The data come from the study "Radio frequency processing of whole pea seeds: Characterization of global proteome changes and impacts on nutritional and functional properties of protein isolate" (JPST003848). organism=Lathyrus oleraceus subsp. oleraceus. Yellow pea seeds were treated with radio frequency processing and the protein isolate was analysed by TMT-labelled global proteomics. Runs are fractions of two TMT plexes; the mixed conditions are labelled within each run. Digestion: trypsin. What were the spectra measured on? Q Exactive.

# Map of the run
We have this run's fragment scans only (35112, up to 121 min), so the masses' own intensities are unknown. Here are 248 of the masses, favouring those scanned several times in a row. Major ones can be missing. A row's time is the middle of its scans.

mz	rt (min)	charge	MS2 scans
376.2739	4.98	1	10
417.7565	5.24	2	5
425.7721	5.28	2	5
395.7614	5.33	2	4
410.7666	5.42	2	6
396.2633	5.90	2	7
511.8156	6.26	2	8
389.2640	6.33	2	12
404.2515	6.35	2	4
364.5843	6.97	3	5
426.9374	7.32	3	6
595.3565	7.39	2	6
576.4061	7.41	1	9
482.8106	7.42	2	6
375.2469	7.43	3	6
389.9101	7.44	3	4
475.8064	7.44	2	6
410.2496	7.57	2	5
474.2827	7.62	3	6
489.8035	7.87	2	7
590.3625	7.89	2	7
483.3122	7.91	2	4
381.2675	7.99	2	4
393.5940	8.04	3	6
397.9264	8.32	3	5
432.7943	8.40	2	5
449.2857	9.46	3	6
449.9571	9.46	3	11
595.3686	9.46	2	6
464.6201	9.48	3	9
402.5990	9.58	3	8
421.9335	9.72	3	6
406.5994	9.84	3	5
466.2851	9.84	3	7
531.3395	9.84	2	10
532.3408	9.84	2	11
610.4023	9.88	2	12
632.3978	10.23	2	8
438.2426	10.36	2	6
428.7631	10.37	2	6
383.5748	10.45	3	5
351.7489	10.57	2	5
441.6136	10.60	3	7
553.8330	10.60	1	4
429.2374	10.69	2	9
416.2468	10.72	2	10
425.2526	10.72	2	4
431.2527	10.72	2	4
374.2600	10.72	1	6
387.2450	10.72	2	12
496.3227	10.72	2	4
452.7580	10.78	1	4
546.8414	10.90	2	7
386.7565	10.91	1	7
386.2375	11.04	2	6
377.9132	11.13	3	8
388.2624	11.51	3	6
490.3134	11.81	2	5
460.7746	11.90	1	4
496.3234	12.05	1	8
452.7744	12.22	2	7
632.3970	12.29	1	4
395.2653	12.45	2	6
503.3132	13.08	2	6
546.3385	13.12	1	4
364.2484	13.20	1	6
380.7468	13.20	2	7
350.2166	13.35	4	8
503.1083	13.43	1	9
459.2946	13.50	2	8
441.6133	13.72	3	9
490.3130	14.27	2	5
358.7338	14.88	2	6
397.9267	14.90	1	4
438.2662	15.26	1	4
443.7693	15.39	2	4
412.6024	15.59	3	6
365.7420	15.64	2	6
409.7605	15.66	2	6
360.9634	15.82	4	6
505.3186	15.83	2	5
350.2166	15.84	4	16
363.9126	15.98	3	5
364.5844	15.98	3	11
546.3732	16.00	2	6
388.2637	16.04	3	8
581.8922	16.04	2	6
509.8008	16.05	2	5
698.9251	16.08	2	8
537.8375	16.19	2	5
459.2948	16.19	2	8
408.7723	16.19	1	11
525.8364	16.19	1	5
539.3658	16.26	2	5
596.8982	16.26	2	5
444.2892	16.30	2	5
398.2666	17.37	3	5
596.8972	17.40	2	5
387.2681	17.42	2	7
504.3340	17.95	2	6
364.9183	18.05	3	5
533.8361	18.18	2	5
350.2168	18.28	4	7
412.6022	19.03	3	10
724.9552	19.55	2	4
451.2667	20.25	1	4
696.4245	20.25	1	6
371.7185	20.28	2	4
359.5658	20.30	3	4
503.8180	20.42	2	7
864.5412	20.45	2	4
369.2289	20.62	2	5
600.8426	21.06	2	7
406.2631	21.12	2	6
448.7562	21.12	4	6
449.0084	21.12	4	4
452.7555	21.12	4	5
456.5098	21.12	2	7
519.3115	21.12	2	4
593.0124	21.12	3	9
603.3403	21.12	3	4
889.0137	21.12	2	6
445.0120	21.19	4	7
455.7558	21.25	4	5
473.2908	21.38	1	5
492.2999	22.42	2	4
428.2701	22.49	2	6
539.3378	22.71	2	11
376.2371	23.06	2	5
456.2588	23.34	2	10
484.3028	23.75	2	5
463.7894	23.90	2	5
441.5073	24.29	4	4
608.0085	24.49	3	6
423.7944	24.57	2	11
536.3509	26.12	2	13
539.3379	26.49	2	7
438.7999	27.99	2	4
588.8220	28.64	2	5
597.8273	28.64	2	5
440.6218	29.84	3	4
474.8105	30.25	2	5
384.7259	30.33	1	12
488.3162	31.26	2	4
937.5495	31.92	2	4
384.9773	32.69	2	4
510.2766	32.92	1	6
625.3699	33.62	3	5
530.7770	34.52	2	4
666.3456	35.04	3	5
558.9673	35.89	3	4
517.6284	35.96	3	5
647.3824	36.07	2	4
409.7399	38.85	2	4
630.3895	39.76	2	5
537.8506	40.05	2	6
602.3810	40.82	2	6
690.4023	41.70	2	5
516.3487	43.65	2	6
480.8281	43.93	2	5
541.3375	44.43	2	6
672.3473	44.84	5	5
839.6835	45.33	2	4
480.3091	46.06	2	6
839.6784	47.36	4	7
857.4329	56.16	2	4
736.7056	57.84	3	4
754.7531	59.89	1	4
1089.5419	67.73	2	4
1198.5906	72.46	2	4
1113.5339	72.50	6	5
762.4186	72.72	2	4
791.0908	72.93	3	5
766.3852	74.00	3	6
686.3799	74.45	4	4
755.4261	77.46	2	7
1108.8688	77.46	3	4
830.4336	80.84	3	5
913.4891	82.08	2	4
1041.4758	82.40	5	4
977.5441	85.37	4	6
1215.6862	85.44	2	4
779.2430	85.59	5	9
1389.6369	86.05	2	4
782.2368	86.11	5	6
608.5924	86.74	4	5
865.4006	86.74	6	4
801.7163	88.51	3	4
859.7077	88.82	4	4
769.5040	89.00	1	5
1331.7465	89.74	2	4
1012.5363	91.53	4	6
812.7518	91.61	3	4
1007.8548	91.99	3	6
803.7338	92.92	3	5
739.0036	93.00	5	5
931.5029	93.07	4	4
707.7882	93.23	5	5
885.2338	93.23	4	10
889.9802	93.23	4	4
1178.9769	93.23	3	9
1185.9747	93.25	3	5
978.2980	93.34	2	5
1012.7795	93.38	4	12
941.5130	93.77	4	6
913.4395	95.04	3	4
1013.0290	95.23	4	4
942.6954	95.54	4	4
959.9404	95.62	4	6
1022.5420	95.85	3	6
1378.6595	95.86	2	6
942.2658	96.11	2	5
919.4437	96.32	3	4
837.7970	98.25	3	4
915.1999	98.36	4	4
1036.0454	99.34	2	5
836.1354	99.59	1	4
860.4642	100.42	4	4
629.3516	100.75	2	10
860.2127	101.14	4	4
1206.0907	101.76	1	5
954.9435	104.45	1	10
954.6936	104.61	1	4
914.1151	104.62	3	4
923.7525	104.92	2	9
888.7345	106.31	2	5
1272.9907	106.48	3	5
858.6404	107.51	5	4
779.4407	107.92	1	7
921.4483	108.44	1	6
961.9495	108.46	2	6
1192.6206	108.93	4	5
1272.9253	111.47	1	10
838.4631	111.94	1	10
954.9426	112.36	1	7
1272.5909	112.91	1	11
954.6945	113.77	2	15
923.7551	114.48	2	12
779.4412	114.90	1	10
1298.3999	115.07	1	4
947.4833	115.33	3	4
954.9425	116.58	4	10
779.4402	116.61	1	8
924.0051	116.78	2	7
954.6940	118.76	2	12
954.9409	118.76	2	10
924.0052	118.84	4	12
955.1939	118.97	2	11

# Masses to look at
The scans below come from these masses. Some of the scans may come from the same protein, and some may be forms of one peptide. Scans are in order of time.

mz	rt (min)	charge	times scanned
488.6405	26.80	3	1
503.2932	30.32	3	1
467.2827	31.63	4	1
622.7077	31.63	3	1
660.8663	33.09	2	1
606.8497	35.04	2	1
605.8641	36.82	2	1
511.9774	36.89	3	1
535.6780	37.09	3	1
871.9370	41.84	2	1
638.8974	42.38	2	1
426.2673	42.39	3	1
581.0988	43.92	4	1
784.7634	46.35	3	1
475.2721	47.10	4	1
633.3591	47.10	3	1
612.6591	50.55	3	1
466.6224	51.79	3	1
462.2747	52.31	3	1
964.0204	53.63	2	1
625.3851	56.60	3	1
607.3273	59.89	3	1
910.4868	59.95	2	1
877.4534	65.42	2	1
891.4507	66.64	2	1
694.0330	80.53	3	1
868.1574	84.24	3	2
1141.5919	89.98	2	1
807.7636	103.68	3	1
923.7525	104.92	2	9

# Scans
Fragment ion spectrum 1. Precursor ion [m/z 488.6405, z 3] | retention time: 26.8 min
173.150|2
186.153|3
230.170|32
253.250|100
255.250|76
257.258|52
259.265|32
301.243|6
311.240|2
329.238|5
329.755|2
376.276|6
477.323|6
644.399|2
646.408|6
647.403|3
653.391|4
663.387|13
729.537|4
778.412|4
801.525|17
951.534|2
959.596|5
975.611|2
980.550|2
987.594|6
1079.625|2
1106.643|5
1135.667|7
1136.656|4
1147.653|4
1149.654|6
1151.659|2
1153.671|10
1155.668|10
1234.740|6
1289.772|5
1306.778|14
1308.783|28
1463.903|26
Fragment assignments: 376.276 -> y(1); 477.323 -> y(2); 663.387 -> y(4); 778.412 -> y(5); 1135.667 -> y(6); 329.238 -> b(1); 801.525 -> b(3); 987.594 -> b(5); 301.243 -> a(1); 959.596 -> a(5); 1463.903 -> precursor; 230.170 -> tag ion
First choice: [TMT6plex]-VK[TMT6plex]DGETK[TMT6plex]
ID confidence: probable
Lower-ranked matches: none found
Protein: Luminal-binding protein 4 (KIW84_070671, A0A9D4ZUR5)

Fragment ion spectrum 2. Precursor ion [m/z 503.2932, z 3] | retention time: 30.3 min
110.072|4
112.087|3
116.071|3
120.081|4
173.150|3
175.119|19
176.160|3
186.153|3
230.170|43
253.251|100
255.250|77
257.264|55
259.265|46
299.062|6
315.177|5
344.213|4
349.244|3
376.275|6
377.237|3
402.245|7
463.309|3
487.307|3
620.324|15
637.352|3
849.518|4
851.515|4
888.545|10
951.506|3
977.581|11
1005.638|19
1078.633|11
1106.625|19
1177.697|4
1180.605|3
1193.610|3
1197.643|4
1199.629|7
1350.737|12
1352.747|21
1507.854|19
Fragment assignments: 175.119 -> y(1); 402.245 -> y(3); 888.545 -> y(5); 377.237 -> b(1); 620.324 -> b(3); 977.581 -> b(4); 1106.625 -> b(5); 349.244 -> a(1); 1078.633 -> a(5); 1507.854 -> precursor; 112.087 -> R-NH3 immonium; 120.081 -> F immonium; 230.170 -> tag ion
First choice: [TMT6plex]-FQDK[TMT6plex]EVQR
ID confidence: likely
Lower-ranked matches: none found
Protein: a variant or close relative of Luminal-binding protein 4 (KIW84_070671, A0A9D4ZUR5), if the peptide is right

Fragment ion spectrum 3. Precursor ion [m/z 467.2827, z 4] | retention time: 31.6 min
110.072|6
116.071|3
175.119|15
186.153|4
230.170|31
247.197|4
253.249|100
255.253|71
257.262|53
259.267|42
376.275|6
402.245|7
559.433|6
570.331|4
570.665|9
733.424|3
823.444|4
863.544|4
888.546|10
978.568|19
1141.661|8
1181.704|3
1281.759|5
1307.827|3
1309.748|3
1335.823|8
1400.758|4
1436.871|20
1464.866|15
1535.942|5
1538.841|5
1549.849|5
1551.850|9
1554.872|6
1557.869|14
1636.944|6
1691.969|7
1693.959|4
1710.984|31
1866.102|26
Fragment assignments: 175.119 -> y(1); 402.245 -> y(3); 888.546 -> y(5); 863.544 -> b(3); 978.568 -> b(4); 1335.823 -> b(5); 1464.866 -> b(6); 559.433 -> a(1); 1307.827 -> a(5); 1436.871 -> a(6); 1866.102 -> precursor; 230.170 -> tag ion
First choice: [TMT6plex]-K[TMT6plex]FEDK[TMT6plex]EVQR
ID confidence: confident
Lower-ranked matches: none found
Protein: Luminal-binding protein 4 (KIW84_070671, A0A9D4ZUR5)

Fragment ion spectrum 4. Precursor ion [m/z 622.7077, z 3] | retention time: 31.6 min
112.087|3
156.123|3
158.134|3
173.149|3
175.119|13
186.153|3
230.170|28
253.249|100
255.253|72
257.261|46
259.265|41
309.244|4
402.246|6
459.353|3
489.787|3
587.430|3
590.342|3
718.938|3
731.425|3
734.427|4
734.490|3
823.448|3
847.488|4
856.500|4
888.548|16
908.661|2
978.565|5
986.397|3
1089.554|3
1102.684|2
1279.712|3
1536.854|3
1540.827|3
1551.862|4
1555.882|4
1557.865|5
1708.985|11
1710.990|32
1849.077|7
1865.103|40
Same neutral mass as scan 3, at another charge and at about the same time. Recurring here: scan 3's b(4), y(1), y(3) and y(5).
Fragment assignments: 175.119 -> y(1); 402.246 -> y(3); 888.548 -> y(5); 587.430 -> b(1); 734.490 -> b(2); 978.565 -> b(4); 489.787 -> b(4)++; 112.087 -> R-NH3 immonium; 230.170 -> tag ion
First choice: [TMT6plex]-K[TMT6plex]FEDK[TMT6plex]EVQR
ID confidence: probable
Lower-ranked matches: none found
Protein: Luminal-binding protein 4 (KIW84_070671, A0A9D4ZUR5)

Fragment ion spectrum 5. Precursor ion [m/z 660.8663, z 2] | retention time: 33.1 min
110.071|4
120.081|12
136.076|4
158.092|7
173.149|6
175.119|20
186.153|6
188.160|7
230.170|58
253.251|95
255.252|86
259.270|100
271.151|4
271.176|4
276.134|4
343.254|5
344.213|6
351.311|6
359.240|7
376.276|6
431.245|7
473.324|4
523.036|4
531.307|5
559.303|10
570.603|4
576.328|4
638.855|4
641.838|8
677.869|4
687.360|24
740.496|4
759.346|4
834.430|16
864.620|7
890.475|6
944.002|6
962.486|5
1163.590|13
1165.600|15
Fragment assignments: 175.119 -> y(1); 359.240 -> y(3); 890.475 -> y(7); 344.213 -> b(1); 431.245 -> b(2); 559.303 -> b(3); 687.360 -> b(4); 834.430 -> b(5); 962.486 -> b(6); 158.092 -> y(1)-NH3; 271.176 -> y(2)-NH3; 531.307 -> a(3); 120.081 -> F immonium; 230.170 -> tag ion
First choice: [TMT6plex]-NSQQFQALR
ID confidence: confident
Lower-ranked matches: none found
Protein: Ubiquitin receptor RAD23 (KIW84_066126, A0A9D4WIP7)

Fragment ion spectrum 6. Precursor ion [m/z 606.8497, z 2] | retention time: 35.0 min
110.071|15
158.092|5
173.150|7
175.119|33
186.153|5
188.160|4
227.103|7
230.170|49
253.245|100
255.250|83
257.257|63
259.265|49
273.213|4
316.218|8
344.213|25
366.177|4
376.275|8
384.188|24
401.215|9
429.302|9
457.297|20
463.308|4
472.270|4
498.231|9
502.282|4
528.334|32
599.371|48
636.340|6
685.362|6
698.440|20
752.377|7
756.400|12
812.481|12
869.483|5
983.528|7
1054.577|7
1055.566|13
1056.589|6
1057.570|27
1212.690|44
Fragment assignments: 175.119 -> y(1); 401.215 -> y(3); 685.362 -> y(6); 756.400 -> y(7); 869.483 -> y(8); 344.213 -> b(1); 457.297 -> b(2); 528.334 -> b(3); 599.371 -> b(4); 698.440 -> b(5); 812.481 -> b(6); 158.092 -> y(1)-NH3; 384.188 -> y(3)-NH3; 498.231 -> y(4)-NH3; 316.218 -> a(1); 429.302 -> a(2); 1212.690 -> precursor; 230.170 -> tag ion
First choice: [TMT6plex]-NLAAVNPER
ID confidence: confident
Lower-ranked matches: none found
Protein: Luminal-binding protein 4 (KIW84_070671, A0A9D4ZUR5)

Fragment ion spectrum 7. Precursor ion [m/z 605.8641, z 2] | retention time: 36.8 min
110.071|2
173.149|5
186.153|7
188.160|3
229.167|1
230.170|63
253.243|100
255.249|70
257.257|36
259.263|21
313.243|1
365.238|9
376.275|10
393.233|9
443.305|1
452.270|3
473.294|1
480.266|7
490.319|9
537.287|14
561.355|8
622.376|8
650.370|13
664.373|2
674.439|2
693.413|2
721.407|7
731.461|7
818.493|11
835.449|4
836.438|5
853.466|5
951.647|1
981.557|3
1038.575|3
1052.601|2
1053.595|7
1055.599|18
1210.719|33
Fragment assignments: 376.275 -> y(1); 490.319 -> y(2); 561.355 -> y(3); 674.439 -> y(4); 731.461 -> y(5); 818.493 -> y(6); 393.233 -> b(1); 480.266 -> b(2); 537.287 -> b(3); 650.370 -> b(4); 721.407 -> b(5); 835.449 -> b(6); 473.294 -> y(2)-NH3; 365.238 -> a(1); 452.270 -> a(2); 622.376 -> a(4); 693.413 -> a(5); 1210.719 -> precursor; 230.170 -> tag ion
First choice: [TMT6plex]-YSGLANK[TMT6plex]
ID confidence: confident
Lower-ranked matches: none found
Protein: 60S ribosomal protein L28-2 (KIW84_058102, A0A9D5ANL3)

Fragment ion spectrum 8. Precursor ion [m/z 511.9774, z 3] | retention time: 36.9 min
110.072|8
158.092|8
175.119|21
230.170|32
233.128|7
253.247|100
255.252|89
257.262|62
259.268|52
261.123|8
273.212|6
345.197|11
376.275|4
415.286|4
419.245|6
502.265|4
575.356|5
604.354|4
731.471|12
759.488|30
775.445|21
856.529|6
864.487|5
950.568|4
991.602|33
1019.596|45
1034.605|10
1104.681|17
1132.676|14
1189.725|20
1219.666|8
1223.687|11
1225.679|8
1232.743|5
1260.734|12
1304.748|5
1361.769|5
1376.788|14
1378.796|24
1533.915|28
Fragment assignments: 175.119 -> y(1); 775.445 -> y(6); 1189.725 -> y(8); 345.197 -> b(1); 856.529 -> b(4); 1019.596 -> b(5); 1132.676 -> b(6); 1260.734 -> b(7); 158.092 -> y(1)-NH3; 991.602 -> a(5); 1104.681 -> a(6); 1232.743 -> a(7); 1533.915 -> precursor; 502.265 -> internal-PYIQ; 230.170 -> tag ion
First choice: [TMT6plex]-DGK[TMT6plex]PYIQVR
ID confidence: confident
Lower-ranked matches: none found
Protein: a variant or close relative of Luminal-binding protein 4 (KIW84_070671, A0A9D4ZUR5)

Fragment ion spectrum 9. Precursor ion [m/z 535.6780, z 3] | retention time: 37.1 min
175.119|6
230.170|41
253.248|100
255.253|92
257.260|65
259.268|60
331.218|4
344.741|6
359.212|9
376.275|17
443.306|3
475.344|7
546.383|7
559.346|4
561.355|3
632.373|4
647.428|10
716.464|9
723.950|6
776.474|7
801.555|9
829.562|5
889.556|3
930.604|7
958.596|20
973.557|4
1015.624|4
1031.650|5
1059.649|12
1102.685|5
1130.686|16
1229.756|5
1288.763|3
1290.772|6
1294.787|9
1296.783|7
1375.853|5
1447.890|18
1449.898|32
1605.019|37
Fragment assignments: 376.275 -> y(1); 475.344 -> y(2); 546.383 -> y(3); 647.428 -> y(4); 776.474 -> y(5); 889.556 -> y(6); 359.212 -> b(1); 716.464 -> b(2); 829.562 -> b(3); 958.596 -> b(4); 1059.649 -> b(5); 1130.686 -> b(6); 1229.756 -> b(7); 331.218 -> a(1); 801.555 -> a(3); 930.604 -> a(4); 1031.650 -> a(5); 1102.685 -> a(6); 1605.019 -> precursor; 230.170 -> tag ion
First choice: [TMT6plex]-EK[TMT6plex]IETAVK[TMT6plex]
ID confidence: confident
Lower-ranked matches: none found
Protein: Luminal-binding protein 4 (KIW84_070671, A0A9D4ZUR5)

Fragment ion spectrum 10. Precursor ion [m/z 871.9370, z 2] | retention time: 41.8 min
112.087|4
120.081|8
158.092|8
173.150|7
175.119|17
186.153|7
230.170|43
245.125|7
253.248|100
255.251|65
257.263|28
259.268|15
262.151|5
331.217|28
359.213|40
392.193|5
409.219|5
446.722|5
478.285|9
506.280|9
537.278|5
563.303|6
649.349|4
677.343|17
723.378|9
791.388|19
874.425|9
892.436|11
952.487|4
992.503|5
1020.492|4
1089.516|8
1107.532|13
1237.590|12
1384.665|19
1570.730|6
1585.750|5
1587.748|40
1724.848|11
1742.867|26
Fragment assignments: 175.119 -> y(1); 262.151 -> y(2); 409.219 -> y(3); 537.278 -> y(4); 723.378 -> y(6); 952.487 -> y(8); 1237.590 -> y(11); 1384.665 -> y(12); 359.213 -> b(1); 506.280 -> b(2); 563.303 -> b(3); 677.343 -> b(4); 791.388 -> b(5); 892.436 -> b(6); 1020.492 -> b(7); 1107.532 -> b(8); 158.092 -> y(1)-NH3; 245.125 -> y(2)-NH3; 392.193 -> y(3)-NH3; 874.425 -> b(6)-H2O; 1089.516 -> b(8)-H2O; 331.217 -> a(1); 478.285 -> a(2); 649.349 -> a(4); 992.503 -> a(7); 1742.867 -> precursor; 112.087 -> R-NH3 immonium; 120.081 -> F immonium; 230.170 -> tag ion
First choice: [TMT6plex]-EFGNNTQSVQFSR
ID confidence: confident
Lower-ranked matches: none found
Protein: 60S ribosomal protein L28-2 (KIW84_058102, A0A9D5ANL3)

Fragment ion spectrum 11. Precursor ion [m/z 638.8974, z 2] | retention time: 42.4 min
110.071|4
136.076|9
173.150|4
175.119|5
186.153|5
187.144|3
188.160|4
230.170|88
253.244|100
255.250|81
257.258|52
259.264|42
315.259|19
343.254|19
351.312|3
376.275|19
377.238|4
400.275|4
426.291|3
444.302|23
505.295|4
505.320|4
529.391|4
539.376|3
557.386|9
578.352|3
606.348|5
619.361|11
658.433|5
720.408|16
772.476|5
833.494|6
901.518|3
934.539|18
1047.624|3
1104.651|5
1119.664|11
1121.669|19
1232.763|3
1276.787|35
Fragment assignments: 376.275 -> y(1); 505.320 -> y(2); 619.361 -> y(3); 720.408 -> y(4); 833.494 -> y(5); 934.539 -> y(6); 343.254 -> b(1); 444.302 -> b(2); 557.386 -> b(3); 658.433 -> b(4); 772.476 -> b(5); 901.518 -> b(6); 426.291 -> b(2)-H2O; 539.376 -> b(3)-H2O; 315.259 -> a(1); 529.391 -> a(3); 1276.787 -> precursor; 230.170 -> tag ion
First choice: [TMT6plex]-ITITNEK[TMT6plex]
ID confidence: confident
Lower-ranked matches: none found
Protein: Luminal-binding protein 4 (KIW84_070671, A0A9D4ZUR5)

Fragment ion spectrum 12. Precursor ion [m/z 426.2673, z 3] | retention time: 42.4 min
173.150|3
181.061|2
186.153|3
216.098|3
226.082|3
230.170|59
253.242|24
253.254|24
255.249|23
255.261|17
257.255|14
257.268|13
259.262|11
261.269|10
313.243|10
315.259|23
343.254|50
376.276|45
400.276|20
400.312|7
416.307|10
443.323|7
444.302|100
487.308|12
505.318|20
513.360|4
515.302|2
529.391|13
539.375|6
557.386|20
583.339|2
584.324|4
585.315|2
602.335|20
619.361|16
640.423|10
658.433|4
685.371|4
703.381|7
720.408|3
The same neutral mass as scan 11, in a different charge state and at about the same time. Recurring here: scan 11's b(1), b(2), b(3), b(4), y(1), y(2), y(3) and y(4).
Fragment assignments: 376.276 -> y(1); 505.318 -> y(2); 619.361 -> y(3); 720.408 -> y(4); 343.254 -> b(1); 444.302 -> b(2); 557.386 -> b(3); 658.433 -> b(4); 487.308 -> y(2)-H2O; 602.335 -> y(3)-NH3; 703.381 -> y(4)-NH3; 539.375 -> b(3)-H2O; 640.423 -> b(4)-H2O; 315.259 -> a(1); 416.307 -> a(2); 529.391 -> a(3); 216.098 -> internal-TN; 230.170 -> tag ion
First choice: [TMT6plex]-ITITNEK[TMT6plex]
ID confidence: confident
Lower-ranked matches: none found
Protein: Luminal-binding protein 4 (KIW84_070671, A0A9D4ZUR5)

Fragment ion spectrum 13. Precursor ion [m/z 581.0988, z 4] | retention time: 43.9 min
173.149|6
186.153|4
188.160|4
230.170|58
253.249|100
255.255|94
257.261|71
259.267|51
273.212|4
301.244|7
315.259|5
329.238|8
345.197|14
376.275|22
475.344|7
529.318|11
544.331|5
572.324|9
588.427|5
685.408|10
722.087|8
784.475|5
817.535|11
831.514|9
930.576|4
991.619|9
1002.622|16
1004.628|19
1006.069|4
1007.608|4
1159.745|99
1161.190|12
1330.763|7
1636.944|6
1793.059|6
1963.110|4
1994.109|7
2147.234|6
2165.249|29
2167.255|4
Fragment assignments: 376.275 -> y(1); 991.619 -> y(4); 1793.059 -> y(9); 529.318 -> b(3); 1330.763 -> b(8); 315.259 -> a(1); 1161.190 -> precursor++; 230.170 -> tag ion
First choice: [TMT6plex]-LADK[TMT6plex]LESDEK[TMT6plex]EK[TMT6plex]
ID confidence: probable
Lower-ranked matches: none found
Protein: Luminal-binding protein 4 (KIW84_070671, A0A9D4ZUR5)

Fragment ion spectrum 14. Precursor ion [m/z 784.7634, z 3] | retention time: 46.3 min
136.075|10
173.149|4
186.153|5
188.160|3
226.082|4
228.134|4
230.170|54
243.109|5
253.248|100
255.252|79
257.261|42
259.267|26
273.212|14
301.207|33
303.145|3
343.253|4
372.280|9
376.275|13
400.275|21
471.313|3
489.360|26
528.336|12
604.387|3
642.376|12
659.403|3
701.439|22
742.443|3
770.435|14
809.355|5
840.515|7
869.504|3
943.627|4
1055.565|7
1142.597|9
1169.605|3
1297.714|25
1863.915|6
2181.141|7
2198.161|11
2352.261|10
Fragment assignments: 376.275 -> y(1); 489.360 -> y(2); 604.387 -> y(3); 701.439 -> y(4); 1297.714 -> y(8); 301.207 -> b(1); 400.275 -> b(2); 528.336 -> b(3); 642.376 -> b(4); 770.435 -> b(5); 869.504 -> b(6); 1055.565 -> b(8); 1169.605 -> b(9); 1863.915 -> b(14); 840.515 -> y(5)-NH3; 273.212 -> a(1); 372.280 -> a(2); 742.443 -> a(5); 2352.261 -> precursor; 136.075 -> Y immonium; 230.170 -> tag ion
First choice: [TMT6plex]-AVQNQVADNYYRPDLK[TMT6plex]
ID confidence: confident
Lower-ranked matches: none found
Protein: 60S ribosomal protein L28-2 (KIW84_058102, A0A9D5ANL3)

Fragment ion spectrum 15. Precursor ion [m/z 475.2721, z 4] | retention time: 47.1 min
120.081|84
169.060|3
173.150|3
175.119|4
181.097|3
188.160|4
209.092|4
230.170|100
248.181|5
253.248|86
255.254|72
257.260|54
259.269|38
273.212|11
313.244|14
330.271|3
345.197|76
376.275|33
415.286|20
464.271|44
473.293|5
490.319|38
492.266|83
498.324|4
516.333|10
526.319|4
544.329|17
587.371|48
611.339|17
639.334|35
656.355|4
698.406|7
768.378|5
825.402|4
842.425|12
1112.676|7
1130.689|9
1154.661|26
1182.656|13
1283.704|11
Fragment assignments: 376.275 -> y(1); 490.319 -> y(2); 587.371 -> y(3); 1130.689 -> y(6); 345.197 -> b(1); 492.266 -> b(2); 639.334 -> b(3); 768.378 -> b(4); 825.402 -> b(5); 1182.656 -> b(6); 656.355 -> b(7)++; 473.293 -> y(2)-NH3; 698.406 -> y(4)-H2O; 1112.676 -> y(6)-H2O; 464.271 -> a(2); 611.339 -> a(3); 1154.661 -> a(6); 415.286 -> internal-GK[TMT6plex]; 526.319 -> internal-EGK[TMT6plex]-H2O; 544.329 -> internal-EGK[TMT6plex]; 120.081 -> F immonium; 230.170 -> tag ion
First choice: [TMT6plex]-DFFEGK[TMT6plex]EPNK[TMT6plex]
ID confidence: confident
Lower-ranked matches: none found
Protein: Luminal-binding protein 4 (KIW84_070671, A0A9D4ZUR5)

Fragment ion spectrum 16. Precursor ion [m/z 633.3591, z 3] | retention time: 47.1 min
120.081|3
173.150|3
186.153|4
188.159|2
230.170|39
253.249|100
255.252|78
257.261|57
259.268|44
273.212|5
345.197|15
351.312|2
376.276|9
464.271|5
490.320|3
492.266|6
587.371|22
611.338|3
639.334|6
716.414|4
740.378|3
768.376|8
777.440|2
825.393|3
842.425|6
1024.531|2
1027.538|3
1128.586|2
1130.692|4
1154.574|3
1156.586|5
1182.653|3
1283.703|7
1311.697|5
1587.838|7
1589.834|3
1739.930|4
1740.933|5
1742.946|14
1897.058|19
Same neutral mass as scan 15, in a different charge state and at about the same time. Recurring here: scan 15's b(3), b(4), b(5), b(6), y(1), y(2), y(3) and y(6).
Fragment assignments: 376.276 -> y(1); 490.320 -> y(2); 587.371 -> y(3); 716.414 -> y(4); 1130.692 -> y(6); 777.440 -> y(9)++; 345.197 -> b(1); 492.266 -> b(2); 639.334 -> b(3); 768.376 -> b(4); 825.393 -> b(5); 1182.653 -> b(6); 1311.697 -> b(7); 464.271 -> a(2); 611.338 -> a(3); 740.378 -> a(4); 1283.703 -> a(7); 120.081 -> F immonium; 230.170 -> tag ion
First choice: [TMT6plex]-DFFEGK[TMT6plex]EPNK[TMT6plex]
ID confidence: confident
Lower-ranked matches: none found
Protein: Luminal-binding protein 4 (KIW84_070671, A0A9D4ZUR5)

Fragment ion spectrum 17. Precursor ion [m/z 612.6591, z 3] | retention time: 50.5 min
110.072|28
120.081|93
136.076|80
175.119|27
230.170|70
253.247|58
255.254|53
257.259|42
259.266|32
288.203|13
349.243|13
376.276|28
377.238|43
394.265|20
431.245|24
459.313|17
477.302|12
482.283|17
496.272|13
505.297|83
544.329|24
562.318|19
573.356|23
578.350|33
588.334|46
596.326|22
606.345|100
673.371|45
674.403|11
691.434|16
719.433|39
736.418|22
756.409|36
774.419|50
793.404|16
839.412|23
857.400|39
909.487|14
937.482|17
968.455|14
Fragment assignments: 376.276 -> y(1); 431.245 -> b(2); 544.329 -> b(3); 673.371 -> b(4); 774.419 -> b(5); 937.482 -> b(6); 459.313 -> y(2)-CH4SO; 573.356 -> y(3)-CH4SO; 736.418 -> y(4)-CH4SO; 756.409 -> b(5)-H2O; 909.487 -> a(6); 136.076 -> Y immonium; 230.170 -> tag ion
First choice: [TMT6plex]-NSLETYVYNM[Oxidation]K[TMT6plex]
ID confidence: confident
Lower-ranked matches: none found
Protein: Luminal-binding protein 4 (KIW84_070671, A0A9D4ZUR5)
Probably co-isolated: [TMT6plex]-FQTLFENENGHIR, 3+, precursor 611.99. Ions: 175.119 -> y(1); 288.203 -> y(2); 482.283 -> y(4); 505.297 -> b(2); 596.326 -> y(5); 606.345 -> b(3); 719.433 -> b(4); 839.412 -> y(7); 968.455 -> y(8)

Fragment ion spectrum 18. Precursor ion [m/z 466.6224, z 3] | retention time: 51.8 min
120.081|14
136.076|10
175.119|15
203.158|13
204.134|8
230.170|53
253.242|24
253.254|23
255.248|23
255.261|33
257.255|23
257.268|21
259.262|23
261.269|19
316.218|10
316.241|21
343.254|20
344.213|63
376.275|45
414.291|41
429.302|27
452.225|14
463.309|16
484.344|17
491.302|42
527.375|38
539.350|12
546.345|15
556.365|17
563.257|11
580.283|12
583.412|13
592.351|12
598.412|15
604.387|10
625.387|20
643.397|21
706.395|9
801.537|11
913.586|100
Fragment assignments: nothing assigned
First choice: no reliable match

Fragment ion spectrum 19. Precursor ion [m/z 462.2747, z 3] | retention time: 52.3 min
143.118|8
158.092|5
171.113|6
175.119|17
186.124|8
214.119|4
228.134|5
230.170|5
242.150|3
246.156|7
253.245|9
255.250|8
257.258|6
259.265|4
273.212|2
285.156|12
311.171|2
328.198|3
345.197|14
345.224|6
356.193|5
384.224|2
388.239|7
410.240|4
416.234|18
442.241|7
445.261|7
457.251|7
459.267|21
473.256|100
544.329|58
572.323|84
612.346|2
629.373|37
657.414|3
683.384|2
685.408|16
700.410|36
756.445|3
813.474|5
Fragment assignments: 175.119 -> y(1); 246.156 -> y(2); 345.224 -> y(3); 459.267 -> y(4); 629.373 -> y(6); 700.410 -> y(7); 345.197 -> b(1); 416.234 -> b(2); 473.256 -> b(3); 572.323 -> b(4); 685.408 -> b(5); 756.445 -> b(6); 813.474 -> b(7); 158.092 -> y(1)-NH3; 328.198 -> y(3)-NH3; 442.241 -> y(4)-NH3; 612.346 -> y(6)-NH3; 683.384 -> y(7)-NH3; 388.239 -> a(2); 445.261 -> a(3); 544.329 -> a(4); 657.414 -> a(5); 143.118 -> internal-GL-CO; 171.113 -> internal-GL; 186.124 -> internal-NV-CO; 214.119 -> internal-NV; 228.134 -> internal-LN; 242.150 -> internal-IAG; 285.156 -> internal-GLN; 356.193 -> internal-AGLN; 384.224 -> internal-GLNV; 230.170 -> tag ion
First choice: [TMT6plex]-DAGVIAGLNVAR
ID confidence: confident
Lower-ranked matches: none found
Protein: Luminal-binding protein 4 (KIW84_070671, A0A9D4ZUR5)

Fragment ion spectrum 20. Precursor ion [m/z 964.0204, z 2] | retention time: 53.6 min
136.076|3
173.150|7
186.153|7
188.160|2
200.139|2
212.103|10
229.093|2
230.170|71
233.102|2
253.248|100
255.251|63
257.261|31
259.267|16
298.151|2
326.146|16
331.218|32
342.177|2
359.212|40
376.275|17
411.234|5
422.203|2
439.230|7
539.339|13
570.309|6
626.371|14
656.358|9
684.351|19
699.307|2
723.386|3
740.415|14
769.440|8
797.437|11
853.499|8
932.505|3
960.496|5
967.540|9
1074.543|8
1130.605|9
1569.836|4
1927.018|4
Fragment assignments: 376.275 -> y(1); 539.339 -> y(2); 626.371 -> y(3); 740.415 -> y(4); 853.499 -> y(5); 967.540 -> y(6); 1130.605 -> y(7); 359.212 -> b(1); 570.309 -> b(3); 684.351 -> b(4); 797.437 -> b(5); 960.496 -> b(6); 1074.543 -> b(7); 723.386 -> y(4)-NH3; 331.218 -> a(1); 656.358 -> a(4); 769.440 -> a(5); 932.505 -> a(6); 326.146 -> internal-PNN; 342.177 -> internal-NNL; 439.230 -> internal-PNNL; 136.076 -> Y immonium; 230.170 -> tag ion
First choice: [TMT6plex]-EPNNLYNLNSYK[TMT6plex]
ID confidence: confident
Lower-ranked matches: none found
Protein: 60S ribosomal protein L28-2 (KIW84_058102, A0A9D5ANL3)

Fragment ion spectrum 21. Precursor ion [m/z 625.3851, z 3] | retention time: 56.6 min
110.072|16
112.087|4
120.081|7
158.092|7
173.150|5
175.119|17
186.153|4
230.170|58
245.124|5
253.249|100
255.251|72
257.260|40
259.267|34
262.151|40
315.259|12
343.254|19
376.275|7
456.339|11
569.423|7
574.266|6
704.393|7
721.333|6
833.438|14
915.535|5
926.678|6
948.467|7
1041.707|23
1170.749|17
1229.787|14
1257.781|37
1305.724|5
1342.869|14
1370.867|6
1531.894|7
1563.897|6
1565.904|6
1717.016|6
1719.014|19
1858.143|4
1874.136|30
Fragment assignments: 175.119 -> y(1); 262.151 -> y(2); 704.393 -> y(6); 833.438 -> y(7); 948.467 -> y(8); 1305.724 -> y(9); 1531.894 -> y(11); 343.254 -> b(1); 456.339 -> b(2); 569.423 -> b(3); 926.678 -> b(4); 1041.707 -> b(5); 1170.749 -> b(6); 1257.781 -> b(7); 1370.867 -> b(8); 158.092 -> y(1)-NH3; 245.124 -> y(2)-NH3; 315.259 -> a(1); 1229.787 -> a(7); 1342.869 -> a(8); 1874.136 -> precursor; 112.087 -> R-NH3 immonium; 230.170 -> tag ion
First choice: [TMT6plex]-IILK[TMT6plex]DESIIESR
ID confidence: confident
Lower-ranked matches: none found
Protein: Protein cypro4 (KIW84_073193, A0A9D4VMZ6)

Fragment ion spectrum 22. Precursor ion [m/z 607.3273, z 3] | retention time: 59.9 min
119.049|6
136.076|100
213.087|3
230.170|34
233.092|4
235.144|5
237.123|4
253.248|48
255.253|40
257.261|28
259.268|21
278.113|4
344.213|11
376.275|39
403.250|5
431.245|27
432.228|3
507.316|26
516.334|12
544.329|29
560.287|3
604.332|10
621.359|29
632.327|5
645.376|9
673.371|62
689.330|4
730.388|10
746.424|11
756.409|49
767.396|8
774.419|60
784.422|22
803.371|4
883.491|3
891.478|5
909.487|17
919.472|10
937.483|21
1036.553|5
Against scan 17, the neutral mass is about 16.00 Da lighter. Shared peaks include scan 17's b(2), b(3), b(4), b(5), b(6) and y(1).
Fragment assignments: 376.275 -> y(1); 507.316 -> y(2); 621.359 -> y(3); 784.422 -> y(4); 883.491 -> y(5); 344.213 -> b(1); 431.245 -> b(2); 544.329 -> b(3); 673.371 -> b(4); 774.419 -> b(5); 937.483 -> b(6); 1036.553 -> b(7); 604.332 -> y(3)-NH3; 767.396 -> y(4)-NH3; 756.409 -> b(5)-H2O; 919.472 -> b(6)-H2O; 403.250 -> a(2); 516.334 -> a(3); 645.376 -> a(4); 746.424 -> a(5); 909.487 -> a(6); 278.113 -> internal-YN; 136.076 -> Y immonium; 230.170 -> tag ion
First choice: [TMT6plex]-NSLETYVYNMK[TMT6plex]
ID confidence: confident
Lower-ranked matches: none found
Protein: Luminal-binding protein 4 (KIW84_070671, A0A9D4ZUR5)

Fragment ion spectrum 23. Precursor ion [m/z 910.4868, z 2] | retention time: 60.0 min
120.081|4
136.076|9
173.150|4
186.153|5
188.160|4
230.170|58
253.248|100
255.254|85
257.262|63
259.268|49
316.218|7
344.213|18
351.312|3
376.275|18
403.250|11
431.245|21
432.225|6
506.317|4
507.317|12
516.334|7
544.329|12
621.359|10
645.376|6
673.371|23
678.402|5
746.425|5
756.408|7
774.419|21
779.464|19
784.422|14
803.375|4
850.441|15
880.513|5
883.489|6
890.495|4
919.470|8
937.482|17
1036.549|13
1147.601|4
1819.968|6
Same neutral mass as scan 22, in a different charge state and at about the same time. Recurring here: scan 22's b(5), b(6), b(7), y(1), y(2), y(3), y(4) and y(5).
Fragment assignments: 376.275 -> y(1); 507.317 -> y(2); 621.359 -> y(3); 784.422 -> y(4); 883.489 -> y(5); 1147.601 -> y(7); 344.213 -> b(1); 431.245 -> b(2); 544.329 -> b(3); 673.371 -> b(4); 774.419 -> b(5); 937.482 -> b(6); 1036.549 -> b(7); 756.408 -> b(5)-H2O; 919.470 -> b(6)-H2O; 316.218 -> a(1); 403.250 -> a(2); 516.334 -> a(3); 645.376 -> a(4); 746.425 -> a(5); 1819.968 -> precursor; 136.076 -> Y immonium; 230.170 -> tag ion
First choice: [TMT6plex]-NSLETYVYNMK[TMT6plex]
ID confidence: confident
Lower-ranked matches: none found
Protein: Luminal-binding protein 4 (KIW84_070671, A0A9D4ZUR5)

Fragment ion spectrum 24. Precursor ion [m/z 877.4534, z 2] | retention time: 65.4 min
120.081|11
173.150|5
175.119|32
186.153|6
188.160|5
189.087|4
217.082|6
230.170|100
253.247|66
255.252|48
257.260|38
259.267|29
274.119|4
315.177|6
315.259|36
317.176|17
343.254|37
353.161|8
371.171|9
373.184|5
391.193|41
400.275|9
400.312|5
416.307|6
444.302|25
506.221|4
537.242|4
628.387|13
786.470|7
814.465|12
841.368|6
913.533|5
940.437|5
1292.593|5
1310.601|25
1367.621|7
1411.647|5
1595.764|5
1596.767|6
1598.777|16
Fragment assignments: 175.119 -> y(1); 391.193 -> y(3); 506.221 -> y(4); 841.368 -> y(7); 940.437 -> y(8); 1310.601 -> y(11); 1411.647 -> y(12); 343.254 -> b(1); 444.302 -> b(2); 628.387 -> b(4); 814.465 -> b(5); 913.533 -> b(6); 373.184 -> y(3)-H2O; 1292.593 -> y(11)-H2O; 315.259 -> a(1); 416.307 -> a(2); 786.470 -> a(5); 189.087 -> internal-TD-CO; 217.082 -> internal-TD; 274.119 -> internal-SW; 353.161 -> internal-PSW-H2O; 371.171 -> internal-PSW; 120.081 -> F immonium; 230.170 -> tag ion
First choice: [TMT6plex]-ITPSWVSFTDSER
ID confidence: confident
Lower-ranked matches: none found
Protein: Luminal-binding protein 4 (KIW84_070671, A0A9D4ZUR5)

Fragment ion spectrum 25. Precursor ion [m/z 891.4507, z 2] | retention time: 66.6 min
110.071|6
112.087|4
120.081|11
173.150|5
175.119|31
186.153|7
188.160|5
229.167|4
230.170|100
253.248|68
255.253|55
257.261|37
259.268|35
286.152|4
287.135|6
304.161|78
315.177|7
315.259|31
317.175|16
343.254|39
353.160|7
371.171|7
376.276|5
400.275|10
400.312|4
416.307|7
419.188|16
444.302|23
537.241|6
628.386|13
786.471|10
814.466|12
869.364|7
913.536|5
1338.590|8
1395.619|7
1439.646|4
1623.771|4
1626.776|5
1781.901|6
Fragment assignments: 175.119 -> y(1); 304.161 -> y(2); 419.188 -> y(3); 869.364 -> y(7); 1338.590 -> y(11); 1439.646 -> y(12); 343.254 -> b(1); 444.302 -> b(2); 628.386 -> b(4); 814.466 -> b(5); 913.536 -> b(6); 286.152 -> y(2)-H2O; 287.135 -> y(2)-NH3; 315.259 -> a(1); 416.307 -> a(2); 786.471 -> a(5); 1781.901 -> precursor; 353.160 -> internal-PSW-H2O; 371.171 -> internal-PSW; 112.087 -> R-NH3 immonium; 120.081 -> F immonium; 230.170 -> tag ion
First choice: [TMT6plex]-ITPSWVSFTDDER
ID confidence: confident
Lower-ranked matches: none found
Protein: a variant or close relative of Luminal-binding protein 4 (KIW84_070671, A0A9D4ZUR5)

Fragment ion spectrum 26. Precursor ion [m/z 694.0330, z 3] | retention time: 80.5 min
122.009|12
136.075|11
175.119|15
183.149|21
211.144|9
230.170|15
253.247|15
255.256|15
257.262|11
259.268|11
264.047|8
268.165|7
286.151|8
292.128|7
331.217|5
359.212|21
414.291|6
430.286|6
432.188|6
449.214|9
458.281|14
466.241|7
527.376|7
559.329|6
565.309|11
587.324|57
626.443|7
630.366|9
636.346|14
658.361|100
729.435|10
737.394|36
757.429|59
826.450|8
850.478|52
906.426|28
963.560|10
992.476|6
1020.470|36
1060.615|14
Fragment assignments: 175.119 -> y(1); 466.241 -> y(3); 565.309 -> y(4); 636.346 -> y(5); 737.394 -> y(6); 850.478 -> y(7); 963.560 -> y(8); 1060.615 -> y(9); 359.212 -> b(1); 458.281 -> b(2); 587.324 -> b(3); 658.361 -> b(4); 757.429 -> b(5); 906.426 -> b(6); 1020.470 -> b(7); 286.151 -> y(2)-NH3; 449.214 -> y(3)-NH3; 331.217 -> a(1); 430.286 -> a(2); 559.329 -> a(3); 630.366 -> a(4); 729.435 -> a(5); 992.476 -> a(7); 183.149 -> internal-PI-CO; 211.144 -> internal-PI; 264.047 -> internal-C[+45.9877]N; 292.128 -> internal-YQ; 136.075 -> Y immonium; 230.170 -> tag ion
First choice: [+229.1629]-EVEAVC[+45.9877]NPIITAVYQR
ID confidence: probable
Lower-ranked matches: none found
Protein: Luminal-binding protein 4 (KIW84_070671, A0A9D4ZUR5)

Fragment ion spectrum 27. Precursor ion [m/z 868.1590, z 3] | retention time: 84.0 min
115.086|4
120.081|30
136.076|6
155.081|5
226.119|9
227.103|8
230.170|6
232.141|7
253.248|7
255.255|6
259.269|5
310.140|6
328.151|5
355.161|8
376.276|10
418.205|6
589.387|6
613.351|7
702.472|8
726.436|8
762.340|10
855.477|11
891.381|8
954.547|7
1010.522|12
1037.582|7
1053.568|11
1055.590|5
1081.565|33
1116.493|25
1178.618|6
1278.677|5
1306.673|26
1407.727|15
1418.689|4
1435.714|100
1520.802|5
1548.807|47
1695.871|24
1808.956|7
Fragment assignments: 376.276 -> y(1); 589.387 -> y(3); 702.472 -> y(4); 613.351 -> b(4); 726.436 -> b(5); 855.477 -> b(6); 954.547 -> b(7); 1055.590 -> b(8); 1037.582 -> b(8)-H2O; 120.081 -> F immonium; 230.170 -> tag ion
First choice: [TMT6plex]-GTPQIEVTFEVDANGILNVK[TMT6plex]
ID confidence: probable
Lower-ranked matches: none found
Protein: Luminal-binding protein 4 (KIW84_070671, A0A9D4ZUR5)

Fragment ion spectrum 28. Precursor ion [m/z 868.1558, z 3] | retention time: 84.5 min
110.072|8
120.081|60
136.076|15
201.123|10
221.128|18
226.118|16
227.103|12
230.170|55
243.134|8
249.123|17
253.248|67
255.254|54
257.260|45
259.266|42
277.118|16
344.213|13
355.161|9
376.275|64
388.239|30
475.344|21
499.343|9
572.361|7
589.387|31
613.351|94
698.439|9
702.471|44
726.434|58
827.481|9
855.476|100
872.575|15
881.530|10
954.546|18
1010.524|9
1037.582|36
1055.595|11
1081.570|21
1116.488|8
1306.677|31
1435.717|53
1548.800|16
Same precursor as scan 27 and at about the same time. Recurring here: that scan's b(4), b(5), b(6), b(7), b(8), y(1), y(3) and y(4).
Fragment assignments: 376.275 -> y(1); 475.344 -> y(2); 589.387 -> y(3); 702.471 -> y(4); 872.575 -> y(6); 388.239 -> b(2); 613.351 -> b(4); 726.434 -> b(5); 855.476 -> b(6); 954.546 -> b(7); 1055.595 -> b(8); 572.361 -> y(3)-NH3; 1037.582 -> b(8)-H2O; 698.439 -> a(5); 827.481 -> a(6); 201.123 -> internal-VT; 221.128 -> internal-TF-CO; 226.118 -> internal-PQ; 243.134 -> internal-IE; 249.123 -> internal-TF; 277.118 -> internal-FE; 120.081 -> F immonium; 230.170 -> tag ion
First choice: [TMT6plex]-GTPQIEVTFEVDANGILNVK[TMT6plex]
ID confidence: confident
Lower-ranked matches: none found
Protein: Luminal-binding protein 4 (KIW84_070671, A0A9D4ZUR5)

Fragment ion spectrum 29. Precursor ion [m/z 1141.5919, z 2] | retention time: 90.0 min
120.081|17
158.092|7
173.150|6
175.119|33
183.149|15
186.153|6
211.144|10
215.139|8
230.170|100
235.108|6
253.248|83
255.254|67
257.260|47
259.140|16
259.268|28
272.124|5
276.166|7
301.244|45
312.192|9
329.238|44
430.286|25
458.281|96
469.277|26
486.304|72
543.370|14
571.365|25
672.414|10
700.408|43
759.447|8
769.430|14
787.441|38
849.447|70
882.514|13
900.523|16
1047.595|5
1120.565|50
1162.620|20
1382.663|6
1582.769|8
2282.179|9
Fragment assignments: 175.119 -> y(1); 276.166 -> y(2); 486.304 -> y(4); 849.447 -> y(7); 1120.565 -> y(10); 1382.663 -> y(12); 1582.769 -> y(14); 329.238 -> b(1); 458.281 -> b(2); 571.365 -> b(3); 700.408 -> b(4); 787.441 -> b(5); 900.523 -> b(6); 1047.595 -> b(7); 1162.620 -> b(8); 158.092 -> y(1)-NH3; 259.140 -> y(2)-NH3; 469.277 -> y(4)-NH3; 769.430 -> b(5)-H2O; 882.514 -> b(6)-H2O; 301.244 -> a(1); 430.286 -> a(2); 543.370 -> a(3); 672.414 -> a(4); 759.447 -> a(5); 2282.179 -> precursor; 183.149 -> internal-PL-CO; 211.144 -> internal-PL; 215.139 -> internal-LT; 235.108 -> internal-FS; 272.124 -> internal-DGV; 312.192 -> internal-PLT; 120.081 -> F immonium; 230.170 -> tag ion
First choice: [TMT6plex]-VEIESLFDGVDFSEPLTR
ID confidence: confident
Lower-ranked matches: none found
Protein: Luminal-binding protein 4 (KIW84_070671, A0A9D4ZUR5)

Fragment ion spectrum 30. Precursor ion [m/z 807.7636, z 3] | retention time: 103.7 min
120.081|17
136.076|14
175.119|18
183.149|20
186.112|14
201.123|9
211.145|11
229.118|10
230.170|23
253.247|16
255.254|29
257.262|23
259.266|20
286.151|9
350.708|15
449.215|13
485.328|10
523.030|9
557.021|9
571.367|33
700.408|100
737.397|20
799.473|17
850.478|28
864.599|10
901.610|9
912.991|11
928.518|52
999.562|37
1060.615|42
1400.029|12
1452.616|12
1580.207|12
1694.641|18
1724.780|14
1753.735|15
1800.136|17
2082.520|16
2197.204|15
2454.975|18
Fragment assignments: 175.119 -> y(1); 737.397 -> y(6); 850.478 -> y(7); 1060.615 -> y(9); 571.367 -> b(2); 700.408 -> b(3); 350.708 -> b(3)++; 799.473 -> b(4); 928.518 -> b(5); 999.562 -> b(6); 286.151 -> y(2)-NH3; 449.215 -> y(3)-NH3; 183.149 -> internal-PI-CO; 201.123 -> internal-EV-CO; 211.145 -> internal-PI; 229.118 -> internal-EV; 136.076 -> Y immonium; 230.170 -> tag ion
First choice: [+229.1629]-LK[+100.0160]EVEAVC[+45.9877]NPIITAVYQR
ID confidence: possible
Lower-ranked matches: none found
Protein: Luminal-binding protein 4 (KIW84_070671, A0A9D4ZUR5), if the peptide is right

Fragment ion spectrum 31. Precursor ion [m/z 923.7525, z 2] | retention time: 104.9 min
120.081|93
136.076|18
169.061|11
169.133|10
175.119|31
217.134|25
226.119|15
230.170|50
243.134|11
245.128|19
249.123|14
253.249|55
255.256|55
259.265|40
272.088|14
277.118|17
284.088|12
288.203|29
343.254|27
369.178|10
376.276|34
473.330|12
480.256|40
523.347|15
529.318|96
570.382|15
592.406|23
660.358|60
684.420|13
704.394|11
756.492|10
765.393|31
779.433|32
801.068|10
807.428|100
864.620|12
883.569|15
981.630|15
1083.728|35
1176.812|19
Fragment assignments: nothing assigned
First choice: unknown

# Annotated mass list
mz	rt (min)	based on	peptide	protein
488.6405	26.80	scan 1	[TMT6plex]-VK[TMT6plex]DGETK[TMT6plex]	Luminal-binding protein 4 (A0A9D4ZUR5)
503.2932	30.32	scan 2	[TMT6plex]-FQDK[TMT6plex]EVQR (uncertain)	a variant or close relative of Luminal-binding protein 4 (A0A9D4ZUR5), if the peptide is right
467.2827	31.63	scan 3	[TMT6plex]-K[TMT6plex]FEDK[TMT6plex]EVQR	Luminal-binding protein 4 (A0A9D4ZUR5)
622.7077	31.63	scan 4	[TMT6plex]-K[TMT6plex]FEDK[TMT6plex]EVQR	Luminal-binding protein 4 (A0A9D4ZUR5)
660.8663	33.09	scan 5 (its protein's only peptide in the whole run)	[TMT6plex]-NSQQFQALR	Ubiquitin receptor RAD23 (A0A9D4WIP7) (rests on one peptide)
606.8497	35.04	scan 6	[TMT6plex]-NLAAVNPER	Luminal-binding protein 4 (A0A9D4ZUR5)
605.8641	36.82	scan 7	[TMT6plex]-YSGLANK[TMT6plex]	60S ribosomal protein L28-2 (A0A9D5ANL3)
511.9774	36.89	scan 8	[TMT6plex]-DGK[TMT6plex]PYIQVR	a variant or close relative of Luminal-binding protein 4 (A0A9D4ZUR5)
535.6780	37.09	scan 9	[TMT6plex]-EK[TMT6plex]IETAVK[TMT6plex]	Luminal-binding protein 4 (A0A9D4ZUR5)
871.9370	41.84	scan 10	[TMT6plex]-EFGNNTQSVQFSR	60S ribosomal protein L28-2 (A0A9D5ANL3)
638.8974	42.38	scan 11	[TMT6plex]-ITITNEK[TMT6plex]	Luminal-binding protein 4 (A0A9D4ZUR5)
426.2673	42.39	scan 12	[TMT6plex]-ITITNEK[TMT6plex]	Luminal-binding protein 4 (A0A9D4ZUR5)
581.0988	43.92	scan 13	[TMT6plex]-LADK[TMT6plex]LESDEK[TMT6plex]EK[TMT6plex]	Luminal-binding protein 4 (A0A9D4ZUR5)
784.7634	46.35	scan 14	[TMT6plex]-AVQNQVADNYYRPDLK[TMT6plex]	60S ribosomal protein L28-2 (A0A9D5ANL3)
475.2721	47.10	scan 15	[TMT6plex]-DFFEGK[TMT6plex]EPNK[TMT6plex]	Luminal-binding protein 4 (A0A9D4ZUR5)
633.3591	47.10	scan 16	[TMT6plex]-DFFEGK[TMT6plex]EPNK[TMT6plex]	Luminal-binding protein 4 (A0A9D4ZUR5)
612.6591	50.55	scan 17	[TMT6plex]-NSLETYVYNM[Oxidation]K[TMT6plex]	Luminal-binding protein 4 (A0A9D4ZUR5)
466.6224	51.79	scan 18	unassigned	-
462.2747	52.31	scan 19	[TMT6plex]-DAGVIAGLNVAR	Luminal-binding protein 4 (A0A9D4ZUR5)
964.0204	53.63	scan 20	[TMT6plex]-EPNNLYNLNSYK[TMT6plex]	60S ribosomal protein L28-2 (A0A9D5ANL3)
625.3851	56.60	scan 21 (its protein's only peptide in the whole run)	[TMT6plex]-IILK[TMT6plex]DESIIESR	Protein cypro4 (A0A9D4VMZ6) (rests on one peptide)
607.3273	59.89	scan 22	[TMT6plex]-NSLETYVYNMK[TMT6plex]	Luminal-binding protein 4 (A0A9D4ZUR5)
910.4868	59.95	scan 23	[TMT6plex]-NSLETYVYNMK[TMT6plex]	Luminal-binding protein 4 (A0A9D4ZUR5)
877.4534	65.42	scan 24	[TMT6plex]-ITPSWVSFTDSER	Luminal-binding protein 4 (A0A9D4ZUR5)
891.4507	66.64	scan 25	[TMT6plex]-ITPSWVSFTDDER	a variant or close relative of Luminal-binding protein 4 (A0A9D4ZUR5)
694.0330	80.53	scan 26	[+229.1629]-EVEAVC[+45.9877]NPIITAVYQR	Luminal-binding protein 4 (A0A9D4ZUR5)
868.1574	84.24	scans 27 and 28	[TMT6plex]-GTPQIEVTFEVDANGILNVK[TMT6plex]	Luminal-binding protein 4 (A0A9D4ZUR5)
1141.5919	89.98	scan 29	[TMT6plex]-VEIESLFDGVDFSEPLTR	Luminal-binding protein 4 (A0A9D4ZUR5)
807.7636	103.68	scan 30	[+229.1629]-LK[+100.0160]EVEAVC[+45.9877]NPIITAVYQR (only a guess)	Luminal-binding protein 4 (A0A9D4ZUR5), if the peptide is right
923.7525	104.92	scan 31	unassigned	-

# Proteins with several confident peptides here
- Scans 1, 3, 4, 6, 8, 9, 11, 12, 13, 15, 16, 17, 19, 22, 23, 24, 25, 26, 27, 28 and 29: 15 peptides of Luminal-binding protein 4 (KIW84_070671, A0A9D4ZUR5) or of its close relatives. Scans 2 and 30 may belong here too.
- Scans 7, 10, 14 and 20: 4 peptides of 60S ribosomal protein L28-2 (KIW84_058102, A0A9D5ANL3). These scans cover residues 55-86 and 132-147 of its 175 residues.